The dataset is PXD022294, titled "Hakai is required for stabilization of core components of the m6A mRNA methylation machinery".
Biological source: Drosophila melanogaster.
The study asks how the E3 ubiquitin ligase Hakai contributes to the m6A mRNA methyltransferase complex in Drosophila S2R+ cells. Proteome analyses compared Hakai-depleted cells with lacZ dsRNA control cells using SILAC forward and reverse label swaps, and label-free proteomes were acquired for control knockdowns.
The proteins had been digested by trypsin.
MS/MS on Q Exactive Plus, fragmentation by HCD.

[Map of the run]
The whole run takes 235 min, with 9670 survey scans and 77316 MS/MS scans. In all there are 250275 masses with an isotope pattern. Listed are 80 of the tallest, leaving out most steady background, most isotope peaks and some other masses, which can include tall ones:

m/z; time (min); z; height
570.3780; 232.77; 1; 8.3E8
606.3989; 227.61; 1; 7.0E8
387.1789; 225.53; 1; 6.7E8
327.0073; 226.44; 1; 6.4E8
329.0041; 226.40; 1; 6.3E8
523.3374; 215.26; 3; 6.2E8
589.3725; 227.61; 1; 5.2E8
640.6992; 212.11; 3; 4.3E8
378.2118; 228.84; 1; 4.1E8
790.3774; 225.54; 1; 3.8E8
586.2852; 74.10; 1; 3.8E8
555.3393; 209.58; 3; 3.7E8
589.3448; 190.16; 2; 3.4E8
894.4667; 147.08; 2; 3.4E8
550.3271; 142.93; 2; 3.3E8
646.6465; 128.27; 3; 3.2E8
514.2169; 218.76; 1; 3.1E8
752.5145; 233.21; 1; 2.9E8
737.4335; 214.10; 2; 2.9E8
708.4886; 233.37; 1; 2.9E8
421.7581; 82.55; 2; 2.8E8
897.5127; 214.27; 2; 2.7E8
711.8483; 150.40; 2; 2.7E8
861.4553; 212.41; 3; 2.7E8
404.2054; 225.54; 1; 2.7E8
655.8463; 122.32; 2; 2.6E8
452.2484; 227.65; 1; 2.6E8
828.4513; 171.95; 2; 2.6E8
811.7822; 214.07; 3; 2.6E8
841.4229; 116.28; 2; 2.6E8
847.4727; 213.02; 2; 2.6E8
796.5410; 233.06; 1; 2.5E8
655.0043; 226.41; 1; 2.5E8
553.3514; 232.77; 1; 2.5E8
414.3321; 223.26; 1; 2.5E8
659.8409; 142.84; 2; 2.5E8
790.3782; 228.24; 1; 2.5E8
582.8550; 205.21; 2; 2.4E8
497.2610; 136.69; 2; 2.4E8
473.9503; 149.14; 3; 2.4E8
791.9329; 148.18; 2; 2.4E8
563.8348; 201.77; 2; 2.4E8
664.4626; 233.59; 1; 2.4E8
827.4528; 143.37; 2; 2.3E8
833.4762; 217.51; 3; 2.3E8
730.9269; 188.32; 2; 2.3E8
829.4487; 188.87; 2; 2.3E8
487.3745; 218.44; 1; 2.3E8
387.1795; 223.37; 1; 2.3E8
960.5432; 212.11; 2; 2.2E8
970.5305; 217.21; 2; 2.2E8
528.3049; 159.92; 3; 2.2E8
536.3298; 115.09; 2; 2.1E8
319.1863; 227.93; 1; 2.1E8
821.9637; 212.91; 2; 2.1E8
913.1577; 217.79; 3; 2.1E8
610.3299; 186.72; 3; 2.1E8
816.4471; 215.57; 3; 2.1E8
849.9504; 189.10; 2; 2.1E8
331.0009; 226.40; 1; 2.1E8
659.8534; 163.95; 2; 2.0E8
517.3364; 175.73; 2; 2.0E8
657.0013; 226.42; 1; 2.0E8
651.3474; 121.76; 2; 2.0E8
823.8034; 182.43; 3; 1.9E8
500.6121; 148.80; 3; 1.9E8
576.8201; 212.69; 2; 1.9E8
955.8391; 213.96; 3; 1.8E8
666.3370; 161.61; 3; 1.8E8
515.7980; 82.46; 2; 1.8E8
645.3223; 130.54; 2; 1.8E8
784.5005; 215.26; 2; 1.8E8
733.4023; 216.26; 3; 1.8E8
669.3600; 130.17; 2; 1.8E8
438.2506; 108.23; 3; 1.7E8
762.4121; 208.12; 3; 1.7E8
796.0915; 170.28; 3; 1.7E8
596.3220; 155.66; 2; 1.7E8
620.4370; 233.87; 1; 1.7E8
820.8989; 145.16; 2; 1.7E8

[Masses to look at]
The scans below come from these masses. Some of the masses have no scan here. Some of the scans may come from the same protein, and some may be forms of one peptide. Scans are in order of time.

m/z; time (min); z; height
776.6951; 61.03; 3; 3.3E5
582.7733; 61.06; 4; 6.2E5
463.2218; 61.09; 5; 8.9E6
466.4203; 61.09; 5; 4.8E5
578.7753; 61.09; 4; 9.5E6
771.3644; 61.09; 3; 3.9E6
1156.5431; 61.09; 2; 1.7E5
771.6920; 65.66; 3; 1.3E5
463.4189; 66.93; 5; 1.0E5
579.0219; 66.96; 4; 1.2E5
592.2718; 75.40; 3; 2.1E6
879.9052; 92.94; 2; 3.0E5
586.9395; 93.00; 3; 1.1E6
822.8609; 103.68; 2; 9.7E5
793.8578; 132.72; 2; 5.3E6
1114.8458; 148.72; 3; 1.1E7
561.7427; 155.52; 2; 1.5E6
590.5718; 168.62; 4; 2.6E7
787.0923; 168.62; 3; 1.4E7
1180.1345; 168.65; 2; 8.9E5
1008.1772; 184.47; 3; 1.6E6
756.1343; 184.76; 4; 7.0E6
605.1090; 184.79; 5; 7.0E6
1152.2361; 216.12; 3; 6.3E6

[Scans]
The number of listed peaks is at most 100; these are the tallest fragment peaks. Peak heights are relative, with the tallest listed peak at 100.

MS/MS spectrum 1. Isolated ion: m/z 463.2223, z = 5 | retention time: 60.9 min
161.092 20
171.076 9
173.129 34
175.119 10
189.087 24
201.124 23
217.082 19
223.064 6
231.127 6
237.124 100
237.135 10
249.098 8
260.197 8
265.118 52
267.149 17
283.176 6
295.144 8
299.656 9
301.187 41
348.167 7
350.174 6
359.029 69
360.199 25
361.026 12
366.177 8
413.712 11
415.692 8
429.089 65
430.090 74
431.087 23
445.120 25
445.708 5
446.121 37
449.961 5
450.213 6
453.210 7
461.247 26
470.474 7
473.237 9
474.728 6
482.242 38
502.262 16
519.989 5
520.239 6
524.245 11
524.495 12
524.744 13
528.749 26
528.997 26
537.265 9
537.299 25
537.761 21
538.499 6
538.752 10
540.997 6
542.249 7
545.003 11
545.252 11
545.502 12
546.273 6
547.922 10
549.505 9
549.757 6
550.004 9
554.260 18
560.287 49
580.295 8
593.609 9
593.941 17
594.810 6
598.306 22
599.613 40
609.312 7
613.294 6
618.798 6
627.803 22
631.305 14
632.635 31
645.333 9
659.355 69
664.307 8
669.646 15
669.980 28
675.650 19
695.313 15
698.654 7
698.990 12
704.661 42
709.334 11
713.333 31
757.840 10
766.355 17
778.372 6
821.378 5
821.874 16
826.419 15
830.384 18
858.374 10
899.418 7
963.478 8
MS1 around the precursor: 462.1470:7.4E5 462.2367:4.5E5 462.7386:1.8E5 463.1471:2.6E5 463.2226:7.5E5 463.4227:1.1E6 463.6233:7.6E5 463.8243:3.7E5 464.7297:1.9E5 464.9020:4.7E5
Ion assignments:
173.129 → a2
175.119 → y1
201.124 → b2
231.127 → y4²⁺
299.656 → y5²⁺
348.167 → y6-H2O²⁺
360.199 → y3
366.177 → internal EVH
413.712 → y7²⁺
453.210 → internal SEVH
461.247 → y4
473.237 → y8-H2O²⁺
482.242 → y8²⁺
537.265 → y9-H2O²⁺
537.761 → y9-NH3²⁺
546.273 → y9²⁺
580.295 → y5-H2O
598.306 → y5
599.613 → y14³⁺
618.798 → y10-H2O²⁺
627.803 → y10²⁺
632.635 → y15³⁺
675.650 → y16³⁺
704.661 → y17³⁺
709.334 → y11²⁺
713.333 → y6
757.840 → y12-NH3²⁺
766.355 → y12²⁺
821.378 → y13-H2O²⁺
821.874 → y13-NH3²⁺
826.419 → y7
830.384 → y13²⁺
963.478 → y8
Best match: VTSEVHQNYYQHLDHTGQR 0.99
Protein: Secretory 24CD, isoform C (Sec24CD, M9PC99)

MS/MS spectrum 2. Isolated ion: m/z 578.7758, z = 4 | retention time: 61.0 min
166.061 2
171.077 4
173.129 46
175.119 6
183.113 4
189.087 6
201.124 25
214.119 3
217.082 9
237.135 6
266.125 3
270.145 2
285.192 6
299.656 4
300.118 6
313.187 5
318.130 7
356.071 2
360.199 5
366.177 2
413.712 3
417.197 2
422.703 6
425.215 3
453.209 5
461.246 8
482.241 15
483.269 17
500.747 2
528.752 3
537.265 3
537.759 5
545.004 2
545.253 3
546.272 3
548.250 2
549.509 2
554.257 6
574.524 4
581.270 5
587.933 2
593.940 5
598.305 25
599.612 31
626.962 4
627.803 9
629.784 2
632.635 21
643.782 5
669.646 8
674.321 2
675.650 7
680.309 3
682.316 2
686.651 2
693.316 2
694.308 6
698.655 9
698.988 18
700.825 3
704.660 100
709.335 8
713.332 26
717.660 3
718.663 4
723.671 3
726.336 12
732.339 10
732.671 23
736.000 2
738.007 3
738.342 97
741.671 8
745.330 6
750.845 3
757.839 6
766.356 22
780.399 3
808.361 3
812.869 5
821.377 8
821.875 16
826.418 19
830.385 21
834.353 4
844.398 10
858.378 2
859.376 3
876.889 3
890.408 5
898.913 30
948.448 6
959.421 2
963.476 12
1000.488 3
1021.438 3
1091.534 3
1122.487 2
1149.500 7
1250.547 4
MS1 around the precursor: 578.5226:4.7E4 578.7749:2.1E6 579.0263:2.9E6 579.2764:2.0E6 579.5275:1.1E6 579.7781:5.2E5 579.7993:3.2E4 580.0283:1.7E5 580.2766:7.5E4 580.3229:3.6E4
The same neutral mass as scan 1, at another charge and at about the same time. Recurring here: scan 1's y10²⁺, y11²⁺, y12²⁺, y13²⁺, y14³⁺, y15³⁺, y16³⁺ and y17³⁺.
Ion assignments:
171.077 → internal TS-H2O
173.129 → a2
175.119 → y1
183.113 → b2-H2O
189.087 → internal TS
201.124 → b2
217.082 → internal SE
237.135 → internal VH
266.125 → internal HQ
270.145 → b3-H2O
299.656 → y5²⁺
300.118 → internal TSE-H2O
318.130 → internal TSE
360.199 → y3
366.177 → internal EVH
413.712 → y7²⁺
417.197 → b4
453.209 → internal SEVH
461.246 → y4
482.241 → y8²⁺
537.265 → y9-H2O²⁺
537.759 → y9-NH3²⁺
546.272 → y9²⁺
574.524 → prec-NH3⁴⁺
598.305 → y5
599.612 → y14³⁺
627.803 → y10²⁺
632.635 → y15³⁺
675.650 → y16³⁺
700.825 → y11-NH3²⁺
704.660 → y17³⁺
709.335 → y11²⁺
713.332 → y6
738.342 → y18³⁺
757.839 → y12-NH3²⁺
766.356 → y12²⁺
821.377 → y13-H2O²⁺
821.875 → y13-NH3²⁺
826.418 → y7
830.385 → y13²⁺
890.408 → y14-NH3²⁺
898.913 → y14²⁺
948.448 → y15²⁺
963.476 → y8
1091.534 → y9
Best match: VTSEVHQNYYQHLDHTGQR 0.99
Protein: Secretory 24CD, isoform C (Sec24CD, M9PC99)

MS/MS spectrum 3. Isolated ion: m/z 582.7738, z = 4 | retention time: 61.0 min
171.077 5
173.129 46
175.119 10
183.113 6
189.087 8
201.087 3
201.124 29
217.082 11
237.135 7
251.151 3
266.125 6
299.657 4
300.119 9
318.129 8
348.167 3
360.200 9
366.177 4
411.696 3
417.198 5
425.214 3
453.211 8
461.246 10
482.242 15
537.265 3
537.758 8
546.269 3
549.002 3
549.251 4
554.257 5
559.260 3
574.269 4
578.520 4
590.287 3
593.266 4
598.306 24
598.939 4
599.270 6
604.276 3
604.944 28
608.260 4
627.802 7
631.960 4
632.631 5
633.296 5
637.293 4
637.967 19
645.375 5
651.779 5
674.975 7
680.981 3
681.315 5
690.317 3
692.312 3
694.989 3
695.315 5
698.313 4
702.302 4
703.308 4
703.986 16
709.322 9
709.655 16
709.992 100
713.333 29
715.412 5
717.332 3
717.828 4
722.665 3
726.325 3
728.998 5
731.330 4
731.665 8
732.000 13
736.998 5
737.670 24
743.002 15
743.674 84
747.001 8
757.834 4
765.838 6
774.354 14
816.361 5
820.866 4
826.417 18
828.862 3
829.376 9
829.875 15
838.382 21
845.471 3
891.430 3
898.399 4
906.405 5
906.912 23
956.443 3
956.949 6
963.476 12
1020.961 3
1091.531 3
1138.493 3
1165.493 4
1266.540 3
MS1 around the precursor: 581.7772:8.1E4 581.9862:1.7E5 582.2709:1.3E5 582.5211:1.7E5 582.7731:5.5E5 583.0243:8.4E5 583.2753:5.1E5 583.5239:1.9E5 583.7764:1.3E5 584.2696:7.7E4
Ion assignments: no assignments
Best match: not identified

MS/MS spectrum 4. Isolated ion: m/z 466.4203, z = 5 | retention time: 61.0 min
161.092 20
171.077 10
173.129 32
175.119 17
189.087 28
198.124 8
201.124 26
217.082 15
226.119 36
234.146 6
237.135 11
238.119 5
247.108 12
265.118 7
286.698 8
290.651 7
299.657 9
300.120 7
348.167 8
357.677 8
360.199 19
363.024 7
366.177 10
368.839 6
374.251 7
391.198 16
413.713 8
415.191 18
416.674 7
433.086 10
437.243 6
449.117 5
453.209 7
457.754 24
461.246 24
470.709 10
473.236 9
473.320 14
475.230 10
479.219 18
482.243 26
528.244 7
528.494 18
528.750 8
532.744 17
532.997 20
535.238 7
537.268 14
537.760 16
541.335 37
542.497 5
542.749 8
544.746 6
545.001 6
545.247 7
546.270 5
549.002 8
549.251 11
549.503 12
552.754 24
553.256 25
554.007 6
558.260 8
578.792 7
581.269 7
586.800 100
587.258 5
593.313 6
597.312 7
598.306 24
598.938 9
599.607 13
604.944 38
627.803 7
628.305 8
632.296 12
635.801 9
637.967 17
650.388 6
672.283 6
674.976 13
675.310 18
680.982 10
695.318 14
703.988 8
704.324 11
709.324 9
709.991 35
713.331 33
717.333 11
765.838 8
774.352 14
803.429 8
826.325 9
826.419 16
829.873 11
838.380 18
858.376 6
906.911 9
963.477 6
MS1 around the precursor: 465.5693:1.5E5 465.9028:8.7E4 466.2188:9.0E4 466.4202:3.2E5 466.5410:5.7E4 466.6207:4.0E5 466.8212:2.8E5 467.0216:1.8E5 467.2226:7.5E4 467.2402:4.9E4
Ion assignments: no assignments
Best match: no peptide assigned

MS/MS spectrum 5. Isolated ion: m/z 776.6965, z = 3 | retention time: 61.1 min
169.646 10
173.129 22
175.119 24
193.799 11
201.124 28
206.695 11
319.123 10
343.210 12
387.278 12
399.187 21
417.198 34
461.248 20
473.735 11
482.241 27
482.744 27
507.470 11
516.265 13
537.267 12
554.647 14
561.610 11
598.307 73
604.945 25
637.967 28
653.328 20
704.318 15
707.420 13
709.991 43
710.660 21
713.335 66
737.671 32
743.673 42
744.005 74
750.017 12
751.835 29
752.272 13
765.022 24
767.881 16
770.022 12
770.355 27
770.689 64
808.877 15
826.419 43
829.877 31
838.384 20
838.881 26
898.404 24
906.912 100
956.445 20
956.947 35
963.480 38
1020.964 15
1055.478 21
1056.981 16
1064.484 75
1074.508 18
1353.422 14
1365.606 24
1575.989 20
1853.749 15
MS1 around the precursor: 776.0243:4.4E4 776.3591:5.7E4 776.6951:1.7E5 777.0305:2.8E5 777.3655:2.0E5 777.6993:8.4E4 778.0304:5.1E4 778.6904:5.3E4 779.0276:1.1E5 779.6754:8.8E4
Ion assignments: no assignments
Best match: no reliable match

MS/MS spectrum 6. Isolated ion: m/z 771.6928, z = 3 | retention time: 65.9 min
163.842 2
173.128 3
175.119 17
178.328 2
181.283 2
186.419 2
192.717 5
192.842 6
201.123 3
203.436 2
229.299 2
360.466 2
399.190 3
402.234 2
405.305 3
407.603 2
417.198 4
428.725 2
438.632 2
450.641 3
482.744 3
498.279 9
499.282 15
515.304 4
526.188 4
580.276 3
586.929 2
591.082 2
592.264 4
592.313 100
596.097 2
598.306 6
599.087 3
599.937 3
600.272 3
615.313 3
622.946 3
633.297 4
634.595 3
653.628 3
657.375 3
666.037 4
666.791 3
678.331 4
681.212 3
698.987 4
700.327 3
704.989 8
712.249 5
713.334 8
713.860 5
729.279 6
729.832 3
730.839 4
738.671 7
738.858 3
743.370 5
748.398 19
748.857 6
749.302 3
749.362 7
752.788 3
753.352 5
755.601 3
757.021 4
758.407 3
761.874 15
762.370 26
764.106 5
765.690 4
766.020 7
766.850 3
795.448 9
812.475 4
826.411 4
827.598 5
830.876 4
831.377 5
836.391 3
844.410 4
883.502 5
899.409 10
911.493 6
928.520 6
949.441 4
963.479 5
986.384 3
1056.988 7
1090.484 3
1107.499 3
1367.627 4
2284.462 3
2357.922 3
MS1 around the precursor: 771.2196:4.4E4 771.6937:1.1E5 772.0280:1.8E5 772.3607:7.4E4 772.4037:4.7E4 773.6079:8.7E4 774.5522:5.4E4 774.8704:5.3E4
Ion assignments:
173.128 → a2
175.119 → y1
201.123 → b2
399.190 → b4-H2O
417.198 → b4
598.306 → y5
666.791 → b11-H2O²⁺
704.989 → y17³⁺
713.334 → y6
738.671 → y18³⁺
765.690 → prec-H2O³⁺
766.020 → prec-NH3³⁺
766.850 → y12²⁺
826.411 → y7
830.876 → y13²⁺
831.377 → y13²⁺ iso1
899.409 → y14²⁺
963.479 → y8
1056.988 → y17²⁺
1107.499 → y18²⁺
Best match: VTSEVHQNYYQ[+0.9840]HLDHTGQR 0.45; or VTSEVHQN[+0.9840]YYQHLDHTGQR 0.45; or VTSEVHQ[+0.9840]NYYQHLDHTGQR 0.05
The site of the modification is ambiguous.
Protein: Secretory 24CD, isoform C (Sec24CD, M9PC99)

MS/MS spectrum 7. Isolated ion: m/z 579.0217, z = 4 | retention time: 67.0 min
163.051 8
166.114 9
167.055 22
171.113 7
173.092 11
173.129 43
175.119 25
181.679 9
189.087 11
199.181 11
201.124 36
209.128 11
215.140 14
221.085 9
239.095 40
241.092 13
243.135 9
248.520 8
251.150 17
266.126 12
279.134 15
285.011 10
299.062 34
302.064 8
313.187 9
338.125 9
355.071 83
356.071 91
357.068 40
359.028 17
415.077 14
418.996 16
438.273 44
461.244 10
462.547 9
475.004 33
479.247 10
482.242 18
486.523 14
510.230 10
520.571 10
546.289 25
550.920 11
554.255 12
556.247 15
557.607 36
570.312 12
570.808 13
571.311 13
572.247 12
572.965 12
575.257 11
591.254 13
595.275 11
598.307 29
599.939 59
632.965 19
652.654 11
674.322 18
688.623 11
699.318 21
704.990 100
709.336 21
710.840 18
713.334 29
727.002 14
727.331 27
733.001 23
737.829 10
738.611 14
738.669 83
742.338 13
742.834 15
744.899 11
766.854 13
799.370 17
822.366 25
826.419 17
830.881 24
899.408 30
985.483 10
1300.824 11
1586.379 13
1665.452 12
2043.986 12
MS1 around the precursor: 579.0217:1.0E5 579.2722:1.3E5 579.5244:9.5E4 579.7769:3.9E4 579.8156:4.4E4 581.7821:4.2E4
Relative to scan 1, the neutral mass is about 0.98 Da heavier. Shared peaks include scan 1's b2, y1, y4, y5, y6, y7, y8²⁺ and y11²⁺. Shifted by that mass, divided by the ion's charge: scan 1's y12²⁺ to 766.854, y13²⁺ to 830.881, y14³⁺ to 599.939, y15³⁺ to 632.965, y17³⁺ to 704.990.
Ion assignments:
173.129 → a2
175.119 → y1
201.124 → b2
461.244 → y4
482.242 → y8²⁺
554.255 → y13³⁺
598.307 → y5
599.939 → y14³⁺
632.965 → y15³⁺
704.990 → y17³⁺
709.336 → y11²⁺
713.334 → y6
738.669 → y18³⁺
766.854 → y12²⁺
822.366 → y13-NH3²⁺
826.419 → y7
830.881 → y13²⁺
899.408 → y14²⁺
Best match: VTSEVHQN[+0.9840]YYQHLDHTGQR 0.85; or VTSEVHQ[+0.9840]NYYQHLDHTGQR 0.10
The site of the modification is ambiguous.
Protein: Secretory 24CD, isoform C (Sec24CD, M9PC99)

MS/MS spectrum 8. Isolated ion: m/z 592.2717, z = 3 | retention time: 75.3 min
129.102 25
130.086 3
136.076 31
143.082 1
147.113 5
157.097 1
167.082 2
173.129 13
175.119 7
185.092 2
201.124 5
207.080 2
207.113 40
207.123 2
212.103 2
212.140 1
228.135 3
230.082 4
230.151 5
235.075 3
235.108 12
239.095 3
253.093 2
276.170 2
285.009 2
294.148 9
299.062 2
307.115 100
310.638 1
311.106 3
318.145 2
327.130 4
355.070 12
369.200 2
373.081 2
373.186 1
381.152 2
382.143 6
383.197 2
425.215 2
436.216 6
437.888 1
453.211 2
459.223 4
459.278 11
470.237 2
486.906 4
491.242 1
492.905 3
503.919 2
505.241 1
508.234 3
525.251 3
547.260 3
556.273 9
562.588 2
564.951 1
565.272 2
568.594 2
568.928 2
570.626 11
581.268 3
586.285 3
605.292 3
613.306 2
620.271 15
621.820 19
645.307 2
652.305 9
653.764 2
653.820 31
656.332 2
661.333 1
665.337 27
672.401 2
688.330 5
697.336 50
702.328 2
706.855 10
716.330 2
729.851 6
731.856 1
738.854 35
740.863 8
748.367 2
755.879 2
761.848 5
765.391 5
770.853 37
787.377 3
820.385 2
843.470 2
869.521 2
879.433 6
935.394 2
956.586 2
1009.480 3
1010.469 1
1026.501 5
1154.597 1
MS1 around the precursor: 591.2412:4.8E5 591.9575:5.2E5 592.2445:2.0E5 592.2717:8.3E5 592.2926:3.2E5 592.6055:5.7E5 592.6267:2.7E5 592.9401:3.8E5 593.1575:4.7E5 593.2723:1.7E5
Ion assignments:
136.076 → Imm-Y
175.119 → y1
207.113 → a2
235.108 → b2
318.145 → b3-CH4SO
382.143 → b3
459.278 → y4
568.594 → y14³⁺
568.928 → y14³⁺ iso1
605.292 → y10²⁺
621.820 → y11-CH4SO²⁺
645.307 → y11-NH3²⁺
653.820 → y11²⁺
665.337 → y12-CH4SO²⁺
688.330 → y12-H2O²⁺
697.336 → y12²⁺
738.854 → y13-CH4SO²⁺
761.848 → y13-H2O²⁺
770.853 → y13²⁺
Best match: AYM[+15.9949]SPNM[+15.9949]QFVDAGRR 0.90
Protein: Secretory 24CD, isoform C (Sec24CD, M9PC99)
Probable second peptide in the scan: SLDHQAINFKPNDM[+15.9949]K, charge 3, m/z 591.96; its peaks: y1 147.113, b2 201.124, y2 294.148, b4 453.211, b5 581.268, y5 620.271, b6 652.305, y6 748.367, b7 765.391, b8 879.433, y8 1009.480, b9 1026.501, b10 1154.597

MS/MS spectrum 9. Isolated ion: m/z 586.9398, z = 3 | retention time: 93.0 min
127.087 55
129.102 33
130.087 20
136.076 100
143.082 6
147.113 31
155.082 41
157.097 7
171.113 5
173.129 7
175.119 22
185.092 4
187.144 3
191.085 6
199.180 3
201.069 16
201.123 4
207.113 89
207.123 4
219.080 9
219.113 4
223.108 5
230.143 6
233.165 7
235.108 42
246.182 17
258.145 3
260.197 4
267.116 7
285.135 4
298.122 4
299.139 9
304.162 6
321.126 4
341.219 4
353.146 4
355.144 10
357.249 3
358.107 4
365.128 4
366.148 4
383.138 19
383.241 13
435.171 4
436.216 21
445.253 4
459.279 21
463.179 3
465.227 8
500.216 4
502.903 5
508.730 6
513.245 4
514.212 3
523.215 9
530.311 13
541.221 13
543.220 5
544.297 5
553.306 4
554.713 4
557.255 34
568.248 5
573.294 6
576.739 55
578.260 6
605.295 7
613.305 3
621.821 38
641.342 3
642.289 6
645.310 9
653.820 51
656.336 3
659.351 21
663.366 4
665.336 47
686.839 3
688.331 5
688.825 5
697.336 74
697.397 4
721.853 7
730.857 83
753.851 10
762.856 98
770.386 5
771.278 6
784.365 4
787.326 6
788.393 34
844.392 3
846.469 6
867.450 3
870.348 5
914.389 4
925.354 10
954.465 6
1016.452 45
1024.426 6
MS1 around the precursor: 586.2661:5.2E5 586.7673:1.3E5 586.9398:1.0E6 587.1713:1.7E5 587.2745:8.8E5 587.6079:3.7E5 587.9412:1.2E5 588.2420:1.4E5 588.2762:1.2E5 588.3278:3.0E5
Against scan 8, the neutral mass is about 16.00 Da lighter. Shared peaks include scan 8's b2, y1, y4, y10²⁺, y11²⁺ and y12²⁺. Moved by the same mass, divided by the ion's charge: scan 8's b3 to 366.148, y13²⁺ to 762.856.
Ion assignments:
136.076 → Imm-Y
175.119 → y1
207.113 → a2
230.143 → y4²⁺
235.108 → b2
366.148 → b3
435.171 → b4-H2O
459.279 → y4
465.227 → y12³⁺
573.294 → y10-CH4SO²⁺
605.295 → y10²⁺
621.821 → y11-CH4SO²⁺
645.310 → y11-NH3²⁺
653.820 → y11²⁺
665.336 → y12-CH4SO²⁺
688.331 → y12-H2O²⁺
688.825 → y12-NH3²⁺
697.336 → y12²⁺
730.857 → y13-CH4SO²⁺
753.851 → y13-H2O²⁺
762.856 → y13²⁺
844.392 → y14²⁺
Best match: AYMSPNM[+15.9949]QFVDAGRR 0.99
Protein: Secretory 24CD, isoform C (Sec24CD, M9PC99)
Probable second peptide in the scan: GPC[+125.0477]EEFHVK, charge 2, m/z 585.76; its peaks: y1 147.113, b2 155.082, y2 246.182, b3 383.138, y3 383.241, y4 530.311, y5 659.351, y6 788.393, b7 925.354, y7 1016.452, b8 1024.426

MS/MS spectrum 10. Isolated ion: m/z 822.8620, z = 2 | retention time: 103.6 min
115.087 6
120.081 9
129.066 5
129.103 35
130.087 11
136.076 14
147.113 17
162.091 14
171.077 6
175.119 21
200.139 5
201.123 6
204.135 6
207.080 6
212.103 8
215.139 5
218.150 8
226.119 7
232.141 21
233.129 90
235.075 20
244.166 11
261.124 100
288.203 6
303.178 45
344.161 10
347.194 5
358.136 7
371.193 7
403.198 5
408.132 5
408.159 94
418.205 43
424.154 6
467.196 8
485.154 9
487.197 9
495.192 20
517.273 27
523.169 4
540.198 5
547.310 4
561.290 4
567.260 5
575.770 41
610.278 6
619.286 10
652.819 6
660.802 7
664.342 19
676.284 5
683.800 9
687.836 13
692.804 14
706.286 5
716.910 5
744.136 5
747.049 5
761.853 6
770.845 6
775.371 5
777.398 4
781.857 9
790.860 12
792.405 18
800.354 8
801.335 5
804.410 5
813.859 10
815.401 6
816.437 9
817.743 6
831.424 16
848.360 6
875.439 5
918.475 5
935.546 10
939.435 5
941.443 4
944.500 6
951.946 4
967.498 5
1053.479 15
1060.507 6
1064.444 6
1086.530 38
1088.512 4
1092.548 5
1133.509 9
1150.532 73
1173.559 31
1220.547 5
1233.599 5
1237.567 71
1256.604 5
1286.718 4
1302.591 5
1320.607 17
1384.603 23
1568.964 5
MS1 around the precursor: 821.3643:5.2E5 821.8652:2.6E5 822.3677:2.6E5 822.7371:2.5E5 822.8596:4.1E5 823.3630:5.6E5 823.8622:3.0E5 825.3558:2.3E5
Ion assignments:
120.081 → Imm-F
129.066 → internal AG
136.076 → Imm-Y
175.119 → y1
212.103 → internal PN
232.141 → y2
303.178 → y3
408.159 → b3
418.205 → y4
467.196 → a4
487.197 → internal PNM[+15.9949]Q
495.192 → b4
517.273 → y5
567.260 → y10-NH3²⁺
575.770 → y10²⁺
610.278 → y11-H2O²⁺
619.286 → y11²⁺
664.342 → y6
706.286 → b6
775.371 → y7-NH3
790.860 → prec-CH4SO²⁺
792.405 → y7
813.859 → prec-H2O²⁺
875.439 → y8-CH4SO
939.435 → y8
1053.479 → y9
1086.530 → y10-CH4SO
1133.509 → y10-NH3
1150.532 → y10
1173.559 → y11-CH4SO
1220.547 → y11-NH3
1237.567 → y11
Best match: [+42.0106]-AYMSPNM[+15.9949]QFVDAGR 0.90
Protein: Secretory 24CD, isoform C (Sec24CD, M9PC99)

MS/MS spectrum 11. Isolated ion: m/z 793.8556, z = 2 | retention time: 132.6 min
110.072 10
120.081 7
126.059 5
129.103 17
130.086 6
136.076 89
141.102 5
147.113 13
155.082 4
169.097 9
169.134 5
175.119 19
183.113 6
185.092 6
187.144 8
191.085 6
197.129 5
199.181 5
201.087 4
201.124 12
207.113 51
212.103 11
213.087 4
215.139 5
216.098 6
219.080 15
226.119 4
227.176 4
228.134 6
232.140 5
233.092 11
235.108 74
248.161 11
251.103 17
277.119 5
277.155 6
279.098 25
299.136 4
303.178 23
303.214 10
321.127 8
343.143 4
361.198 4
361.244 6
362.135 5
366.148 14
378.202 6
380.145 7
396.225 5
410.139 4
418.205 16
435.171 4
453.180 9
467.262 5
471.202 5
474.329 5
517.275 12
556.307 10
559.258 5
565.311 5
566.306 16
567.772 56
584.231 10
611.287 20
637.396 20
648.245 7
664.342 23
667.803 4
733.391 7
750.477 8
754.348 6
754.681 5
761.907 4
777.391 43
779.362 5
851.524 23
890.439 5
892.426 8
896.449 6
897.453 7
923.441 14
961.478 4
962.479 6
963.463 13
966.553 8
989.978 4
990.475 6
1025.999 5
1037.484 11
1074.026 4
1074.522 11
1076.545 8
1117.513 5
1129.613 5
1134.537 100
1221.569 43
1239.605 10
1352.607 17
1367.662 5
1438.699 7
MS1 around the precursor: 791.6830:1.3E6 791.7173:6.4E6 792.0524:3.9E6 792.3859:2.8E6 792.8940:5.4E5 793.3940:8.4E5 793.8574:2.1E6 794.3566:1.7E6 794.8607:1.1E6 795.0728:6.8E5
Against scan 10, the neutral mass is about 58.01 Da lighter. The peaks in common include that scan's y1, y2, y3, y4, y5 and y6.
Ion assignments:
120.081 → Imm-F
136.076 → Imm-Y
175.119 → y1
185.092 → internal SP
191.085 → internal MS-CO
207.113 → a2
212.103 → internal PN
219.080 → internal MS
232.140 → y2
235.108 → b2
299.136 → internal SPN
303.178 → y3
343.143 → internal PNM
366.148 → b3
418.205 → y4
435.171 → b4-H2O
453.180 → b4
471.202 → internal PNMQ
517.275 → y5
559.258 → y10-NH3²⁺
567.772 → y10²⁺
611.287 → y11²⁺
664.342 → y6
667.803 → y12-H2O²⁺
923.441 → y8
1037.484 → y9
1117.513 → y10-NH3
1134.537 → y10
1221.569 → y11
1352.607 → y12
Best match: AYMSPNMQFVDAGR 0.99
Protein: Secretory 24CD, isoform C (Sec24CD, M9PC99)

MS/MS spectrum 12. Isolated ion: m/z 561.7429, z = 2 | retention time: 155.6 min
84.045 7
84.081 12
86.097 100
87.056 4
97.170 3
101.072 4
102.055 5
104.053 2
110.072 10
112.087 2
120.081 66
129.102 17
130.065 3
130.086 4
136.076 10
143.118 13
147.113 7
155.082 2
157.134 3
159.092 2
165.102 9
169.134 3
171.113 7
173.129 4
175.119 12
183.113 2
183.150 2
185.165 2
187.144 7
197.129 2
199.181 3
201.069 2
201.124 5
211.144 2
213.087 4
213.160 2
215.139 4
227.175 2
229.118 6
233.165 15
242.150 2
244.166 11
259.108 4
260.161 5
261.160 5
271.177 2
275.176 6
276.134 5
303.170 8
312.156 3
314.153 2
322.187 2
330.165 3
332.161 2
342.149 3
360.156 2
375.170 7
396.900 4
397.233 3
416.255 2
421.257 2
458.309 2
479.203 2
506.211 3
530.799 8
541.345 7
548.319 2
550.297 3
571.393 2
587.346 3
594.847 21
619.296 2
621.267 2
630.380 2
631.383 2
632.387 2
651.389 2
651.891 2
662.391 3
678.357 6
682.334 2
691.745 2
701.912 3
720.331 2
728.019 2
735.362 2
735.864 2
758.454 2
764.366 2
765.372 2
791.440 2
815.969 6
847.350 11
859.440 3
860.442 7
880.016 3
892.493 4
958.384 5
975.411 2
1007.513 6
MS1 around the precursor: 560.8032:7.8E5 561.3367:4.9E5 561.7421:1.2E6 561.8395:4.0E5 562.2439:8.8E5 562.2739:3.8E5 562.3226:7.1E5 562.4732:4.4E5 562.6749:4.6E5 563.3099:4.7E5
Ion assignments:
84.045 → Imm-Q-NH3
84.081 → Imm-K-NH3
86.097 → Imm-L/I
101.072 → Imm-Q
104.053 → Imm-M
120.081 → Imm-F
129.102 → y1-H2O
130.086 → y1-NH3
147.113 → y1
259.108 → b2-NH3
276.134 → b2
375.170 → y2
506.211 → y3
619.296 → y4
847.350 → y5
958.384 → y6-NH3
975.411 → y6
Best match: FQC[+125.0477]LMC[+125.0477]K 0.99
Protein: Secretory 24CD, isoform C (Sec24CD, M9PC99)

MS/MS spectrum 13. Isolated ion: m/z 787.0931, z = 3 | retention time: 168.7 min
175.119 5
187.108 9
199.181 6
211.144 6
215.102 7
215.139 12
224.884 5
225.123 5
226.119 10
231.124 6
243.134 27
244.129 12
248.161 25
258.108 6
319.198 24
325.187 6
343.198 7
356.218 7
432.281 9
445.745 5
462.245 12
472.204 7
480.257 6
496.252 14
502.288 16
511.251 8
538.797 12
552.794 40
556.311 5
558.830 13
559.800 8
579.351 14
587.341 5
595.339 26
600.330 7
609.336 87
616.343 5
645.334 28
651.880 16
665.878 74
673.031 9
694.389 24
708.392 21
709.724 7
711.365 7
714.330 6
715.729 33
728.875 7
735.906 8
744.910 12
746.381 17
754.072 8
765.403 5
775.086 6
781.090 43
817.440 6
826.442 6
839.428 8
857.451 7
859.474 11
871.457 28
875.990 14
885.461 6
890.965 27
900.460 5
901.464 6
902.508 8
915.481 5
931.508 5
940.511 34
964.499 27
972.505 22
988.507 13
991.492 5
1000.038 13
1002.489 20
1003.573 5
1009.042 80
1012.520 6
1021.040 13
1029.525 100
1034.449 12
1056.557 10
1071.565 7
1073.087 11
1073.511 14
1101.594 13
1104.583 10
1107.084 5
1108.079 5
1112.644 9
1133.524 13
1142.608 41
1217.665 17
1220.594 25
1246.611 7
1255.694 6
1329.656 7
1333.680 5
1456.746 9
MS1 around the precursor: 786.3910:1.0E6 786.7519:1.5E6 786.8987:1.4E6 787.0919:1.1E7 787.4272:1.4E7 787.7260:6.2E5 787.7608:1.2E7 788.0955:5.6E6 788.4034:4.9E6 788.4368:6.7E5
Ion assignments:
187.108 → a2
215.102 → b2
215.139 → internal EL-CO
225.123 → internal EL-H2O
243.134 → internal EL
244.129 → internal DK
248.161 → y2
319.198 → y3
325.187 → b3-H2O
343.198 → b3
356.218 → internal ELL
432.281 → y4
462.245 → b4-H2O
480.257 → b4
496.252 → b8²⁺
552.794 → b9²⁺
579.351 → y5
600.330 → b10-H2O²⁺
609.336 → b10²⁺
665.878 → b11²⁺
673.031 → y17³⁺
694.389 → b12²⁺
708.392 → y6
715.729 → y18³⁺
735.906 → b13-H2O²⁺
744.910 → b13²⁺
754.072 → y19³⁺
765.403 → b6
781.090 → prec-H2O³⁺
817.440 → b14-H2O²⁺
826.442 → b14²⁺
871.457 → y7
875.990 → y15²⁺
890.965 → b15²⁺
931.508 → y16-H2O²⁺
940.511 → y16²⁺
964.499 → b16²⁺
972.505 → y8
991.492 → b8
1000.038 → y17-H2O²⁺
1009.042 → y17²⁺
1012.520 → b17-NH3²⁺
1021.040 → b17²⁺
1029.525 → y9
1056.557 → b18²⁺
1073.087 → y18²⁺
1104.583 → b9
1107.084 → b19²⁺
1142.608 → y10
1217.665 → b10
1255.694 → y11
Best match: VDKHERPELLLGTYEFLATK 0.99
Protein: Secretory 24CD, isoform C (Sec24CD, M9PC99)

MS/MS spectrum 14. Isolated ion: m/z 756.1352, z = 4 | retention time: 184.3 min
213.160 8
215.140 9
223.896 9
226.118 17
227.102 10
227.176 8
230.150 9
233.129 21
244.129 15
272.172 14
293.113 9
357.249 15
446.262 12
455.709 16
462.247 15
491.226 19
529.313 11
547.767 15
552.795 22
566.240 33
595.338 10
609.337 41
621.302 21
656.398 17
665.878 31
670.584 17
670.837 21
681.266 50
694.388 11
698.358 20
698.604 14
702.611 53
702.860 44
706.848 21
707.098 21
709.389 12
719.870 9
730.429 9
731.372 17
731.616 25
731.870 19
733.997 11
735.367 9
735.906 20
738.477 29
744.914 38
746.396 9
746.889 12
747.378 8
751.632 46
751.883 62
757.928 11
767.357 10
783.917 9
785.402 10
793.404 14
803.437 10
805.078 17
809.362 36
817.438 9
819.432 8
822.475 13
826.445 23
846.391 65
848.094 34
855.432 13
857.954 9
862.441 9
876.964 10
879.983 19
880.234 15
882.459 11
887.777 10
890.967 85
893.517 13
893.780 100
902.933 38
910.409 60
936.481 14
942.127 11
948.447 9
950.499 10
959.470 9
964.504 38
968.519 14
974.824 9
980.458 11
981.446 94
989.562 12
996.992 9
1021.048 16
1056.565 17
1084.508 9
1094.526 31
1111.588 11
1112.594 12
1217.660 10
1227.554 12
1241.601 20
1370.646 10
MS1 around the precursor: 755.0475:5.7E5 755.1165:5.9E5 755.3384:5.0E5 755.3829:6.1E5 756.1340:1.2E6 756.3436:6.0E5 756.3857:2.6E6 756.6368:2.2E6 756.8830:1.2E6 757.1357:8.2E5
Compared with scan 13, the neutral mass is about 662.25 Da heavier. Recurring here: that scan's b11²⁺, b12²⁺, b13²⁺, b14²⁺, b15²⁺, b16²⁺, b17²⁺ and b18²⁺. Shifted by that mass: scan 13's y2 to 910.409 (y6 here), y3 to 981.446 (y7 here), y4 to 1094.526 (y8 here), y5 to 1241.601 (y9 here), y6 to 1370.646 (y10 here).
Ion assignments:
227.102 → internal PE
227.176 → internal LL
230.150 → internal TK
244.129 → internal DK
293.113 → internal YE
455.709 → y6²⁺
462.247 → b4-H2O
491.226 → y7²⁺
547.767 → y8²⁺
552.795 → b9²⁺
566.240 → y3
609.337 → b10²⁺
621.302 → y9²⁺
665.878 → b11²⁺
670.584 → y21⁴⁺
670.837 → y21⁴⁺ iso1
681.266 → y4
694.388 → b12²⁺
702.611 → y22⁴⁺
702.860 → y22⁴⁺ iso1
731.372 → y23⁴⁺
731.616 → y23⁴⁺ iso1
731.870 → y23⁴⁺ iso2
735.906 → b13-H2O²⁺
744.914 → b13²⁺
751.632 → prec-H2O⁴⁺
751.883 → prec-NH3⁴⁺
767.357 → y11²⁺
805.078 → y19³⁺
809.362 → y5
817.438 → b14-H2O²⁺
819.432 → b21³⁺
826.445 → b14²⁺
846.391 → y13²⁺
848.094 → y20³⁺
882.459 → b15-NH3²⁺
890.967 → b15²⁺
893.780 → y21³⁺
902.933 → y14²⁺
910.409 → y6
936.481 → y22³⁺
959.470 → y15²⁺
964.504 → b16²⁺
974.824 → y23³⁺
981.446 → y7
1021.048 → b17²⁺
1056.565 → b18²⁺
1094.526 → y8
1217.660 → b10
1241.601 → y9
1370.646 → y10
Best match: VDKHERPELLLGTYEFLATKDYC[+125.0477]R 0.99
Protein: Secretory 24CD, isoform C (Sec24CD, M9PC99)

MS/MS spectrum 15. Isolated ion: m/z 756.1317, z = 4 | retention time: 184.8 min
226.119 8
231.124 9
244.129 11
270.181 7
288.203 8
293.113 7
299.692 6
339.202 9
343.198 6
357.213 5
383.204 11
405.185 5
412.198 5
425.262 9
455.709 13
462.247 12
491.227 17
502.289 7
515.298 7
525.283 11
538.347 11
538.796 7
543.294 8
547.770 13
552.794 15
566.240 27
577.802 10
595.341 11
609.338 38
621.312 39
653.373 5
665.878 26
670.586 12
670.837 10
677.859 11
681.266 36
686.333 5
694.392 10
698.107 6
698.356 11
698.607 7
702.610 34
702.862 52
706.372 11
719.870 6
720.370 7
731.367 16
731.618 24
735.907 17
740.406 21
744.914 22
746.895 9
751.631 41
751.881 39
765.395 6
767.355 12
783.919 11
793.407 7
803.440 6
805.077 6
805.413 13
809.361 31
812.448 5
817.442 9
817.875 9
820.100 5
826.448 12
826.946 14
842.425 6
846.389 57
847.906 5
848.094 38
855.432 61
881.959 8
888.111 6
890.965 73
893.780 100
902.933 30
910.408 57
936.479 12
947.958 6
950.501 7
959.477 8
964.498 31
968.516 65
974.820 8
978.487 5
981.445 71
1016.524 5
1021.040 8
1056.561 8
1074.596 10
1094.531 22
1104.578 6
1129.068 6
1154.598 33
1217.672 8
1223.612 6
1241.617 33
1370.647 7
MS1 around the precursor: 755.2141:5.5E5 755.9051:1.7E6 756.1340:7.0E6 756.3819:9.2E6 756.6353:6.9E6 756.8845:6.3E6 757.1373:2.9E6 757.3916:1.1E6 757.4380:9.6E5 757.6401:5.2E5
The same precursor as scan 14 and at about the same time. Shared peaks include scan 14's y19³⁺, y20³⁺, y21³⁺, y21⁴⁺, y22³⁺, y22⁴⁺, y23³⁺ and y23⁴⁺.
Ion assignments:
244.129 → internal DK
293.113 → internal YE
343.198 → b3
383.204 → b6²⁺
405.185 → y5²⁺
455.709 → y6²⁺
462.247 → b4-H2O
491.227 → y7²⁺
547.770 → y8²⁺
552.794 → b9²⁺
566.240 → y3
609.338 → b10²⁺
665.878 → b11²⁺
670.586 → y21⁴⁺
670.837 → y21⁴⁺ iso1
681.266 → y4
694.392 → b12²⁺
702.610 → y22⁴⁺
702.862 → y22⁴⁺ iso1
731.367 → y23⁴⁺
731.618 → y23⁴⁺ iso1
735.907 → b13-H2O²⁺
744.914 → b13²⁺
751.631 → prec-H2O⁴⁺
751.881 → prec-NH3⁴⁺
765.395 → b6
767.355 → y11²⁺
805.077 → y19³⁺
805.413 → y19³⁺ iso1
809.361 → y5
817.442 → b14-H2O²⁺
817.875 → y12²⁺
826.448 → b14²⁺
826.946 → b14²⁺ iso1
846.389 → y13²⁺
848.094 → y20³⁺
881.959 → b15-H2O²⁺
890.965 → b15²⁺
893.780 → y21³⁺
902.933 → y14²⁺
910.408 → y6
936.479 → y22³⁺
959.477 → y15²⁺
964.498 → b16²⁺
974.820 → y23³⁺
981.445 → y7
1021.040 → b17²⁺
1056.561 → b18²⁺
1094.531 → y8
1104.578 → b9
1129.068 → y18²⁺
1217.672 → b10
1370.647 → y10
Best match: VDKHERPELLLGTYEFLATKDYC[+125.0477]R 0.99
Protein: Secretory 24CD, isoform C (Sec24CD, M9PC99)

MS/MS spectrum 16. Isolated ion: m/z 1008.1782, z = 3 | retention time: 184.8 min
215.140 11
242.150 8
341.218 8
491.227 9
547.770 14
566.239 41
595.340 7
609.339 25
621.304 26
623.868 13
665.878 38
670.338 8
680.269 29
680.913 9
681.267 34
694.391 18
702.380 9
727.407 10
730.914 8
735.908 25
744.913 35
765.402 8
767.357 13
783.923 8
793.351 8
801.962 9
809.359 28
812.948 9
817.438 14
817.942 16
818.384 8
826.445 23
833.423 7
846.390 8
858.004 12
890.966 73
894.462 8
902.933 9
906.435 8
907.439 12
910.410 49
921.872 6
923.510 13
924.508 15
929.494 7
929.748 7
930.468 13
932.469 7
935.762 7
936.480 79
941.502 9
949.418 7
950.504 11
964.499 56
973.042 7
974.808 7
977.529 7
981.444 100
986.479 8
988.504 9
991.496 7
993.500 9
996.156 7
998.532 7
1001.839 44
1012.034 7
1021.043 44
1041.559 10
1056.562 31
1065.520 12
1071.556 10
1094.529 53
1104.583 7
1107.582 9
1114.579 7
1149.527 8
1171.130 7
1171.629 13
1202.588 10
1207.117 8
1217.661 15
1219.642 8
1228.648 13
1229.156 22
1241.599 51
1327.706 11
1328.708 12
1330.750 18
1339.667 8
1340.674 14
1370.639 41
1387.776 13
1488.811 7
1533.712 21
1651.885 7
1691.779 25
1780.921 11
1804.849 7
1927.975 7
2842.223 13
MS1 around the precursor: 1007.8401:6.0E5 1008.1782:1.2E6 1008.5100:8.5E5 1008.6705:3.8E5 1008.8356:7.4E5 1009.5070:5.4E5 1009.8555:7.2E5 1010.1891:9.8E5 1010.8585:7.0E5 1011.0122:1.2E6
Ion assignments:
491.227 → y7²⁺
547.770 → y8²⁺
566.239 → y3
609.339 → b10²⁺
621.304 → y9²⁺
665.878 → b11²⁺
681.267 → y4
694.391 → b12²⁺
735.908 → b13-H2O²⁺
744.913 → b13²⁺
765.402 → b6
767.357 → y11²⁺
809.359 → y5
817.438 → b14-H2O²⁺
817.942 → b14-H2O²⁺ iso1
826.445 → b14²⁺
846.390 → y13²⁺
890.966 → b15²⁺
902.933 → y14²⁺
910.410 → y6
936.480 → y22³⁺
964.499 → b16²⁺
981.444 → y7
991.496 → b8
1001.839 → prec-H2O³⁺
1012.034 → b17-H2O²⁺
1021.043 → b17²⁺
1056.562 → b18²⁺
1094.529 → y8
1104.583 → b9
1171.130 → b20²⁺
1171.629 → b20²⁺ iso1
1207.117 → y19²⁺
1217.661 → b10
1219.642 → b21-H2O²⁺
1228.648 → b21²⁺
1229.156 → b21²⁺ iso1
1241.599 → y9
1330.750 → b11
1370.639 → y10
1387.776 → b12
1488.811 → b13
1533.712 → y11
1651.885 → b14
1691.779 → y13
1780.921 → b15
1804.849 → y14
1927.975 → b16
Best match: VDKHERPELLLGTYEFLATKDYC[+125.0477]R picked at isotope +1 0.99
Protein: Secretory 24CD, isoform C (Sec24CD, M9PC99)

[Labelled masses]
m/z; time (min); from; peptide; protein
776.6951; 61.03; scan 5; unknown; -
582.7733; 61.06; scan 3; unknown; -
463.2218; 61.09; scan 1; VTSEVHQNYYQHLDHTGQR; Sec24CD
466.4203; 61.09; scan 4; unknown; -
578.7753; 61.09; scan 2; VTSEVHQNYYQHLDHTGQR; Sec24CD
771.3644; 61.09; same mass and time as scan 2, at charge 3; VTSEVHQNYYQHLDHTGQR; Sec24CD
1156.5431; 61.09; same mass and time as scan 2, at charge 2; VTSEVHQNYYQHLDHTGQR; Sec24CD
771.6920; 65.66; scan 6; VTSEVHQNYYQ[+0.9840]HLDHTGQR (site uncertain); Sec24CD
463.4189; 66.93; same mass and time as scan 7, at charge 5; VTSEVHQN[+0.9840]YYQHLDHTGQR (site uncertain); Sec24CD
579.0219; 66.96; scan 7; VTSEVHQN[+0.9840]YYQHLDHTGQR (site uncertain); Sec24CD
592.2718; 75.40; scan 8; AYM[+15.9949]SPNM[+15.9949]QFVDAGRR; Sec24CD
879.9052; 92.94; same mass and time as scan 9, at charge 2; AYMSPNM[+15.9949]QFVDAGRR; Sec24CD
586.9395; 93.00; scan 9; AYMSPNM[+15.9949]QFVDAGRR; Sec24CD
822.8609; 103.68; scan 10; [+42.0106]-AYMSPNM[+15.9949]QFVDAGR; Sec24CD
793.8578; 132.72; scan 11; AYMSPNMQFVDAGR; Sec24CD
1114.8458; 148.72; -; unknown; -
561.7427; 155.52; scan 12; FQC[+125.0477]LMC[+125.0477]K; Sec24CD
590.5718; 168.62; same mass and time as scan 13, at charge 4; VDKHERPELLLGTYEFLATK; Sec24CD
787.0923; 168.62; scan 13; VDKHERPELLLGTYEFLATK; Sec24CD
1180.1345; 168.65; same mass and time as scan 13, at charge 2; VDKHERPELLLGTYEFLATK; Sec24CD
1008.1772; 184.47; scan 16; VDKHERPELLLGTYEFLATKDYC[+125.0477]R picked at isotope +1; Sec24CD
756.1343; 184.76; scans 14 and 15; VDKHERPELLLGTYEFLATKDYC[+125.0477]R; Sec24CD
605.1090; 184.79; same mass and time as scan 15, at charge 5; VDKHERPELLLGTYEFLATKDYC[+125.0477]R; Sec24CD
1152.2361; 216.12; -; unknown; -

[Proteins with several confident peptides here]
- Scans 1, 2, 6, 7, 8, 9, 10, 11, 12, 13, 14, 15 and 16: 6 peptides of Secretory 24CD, isoform C (Sec24CD, M9PC99). These scans cover residues 530-594 of its 1231 residues.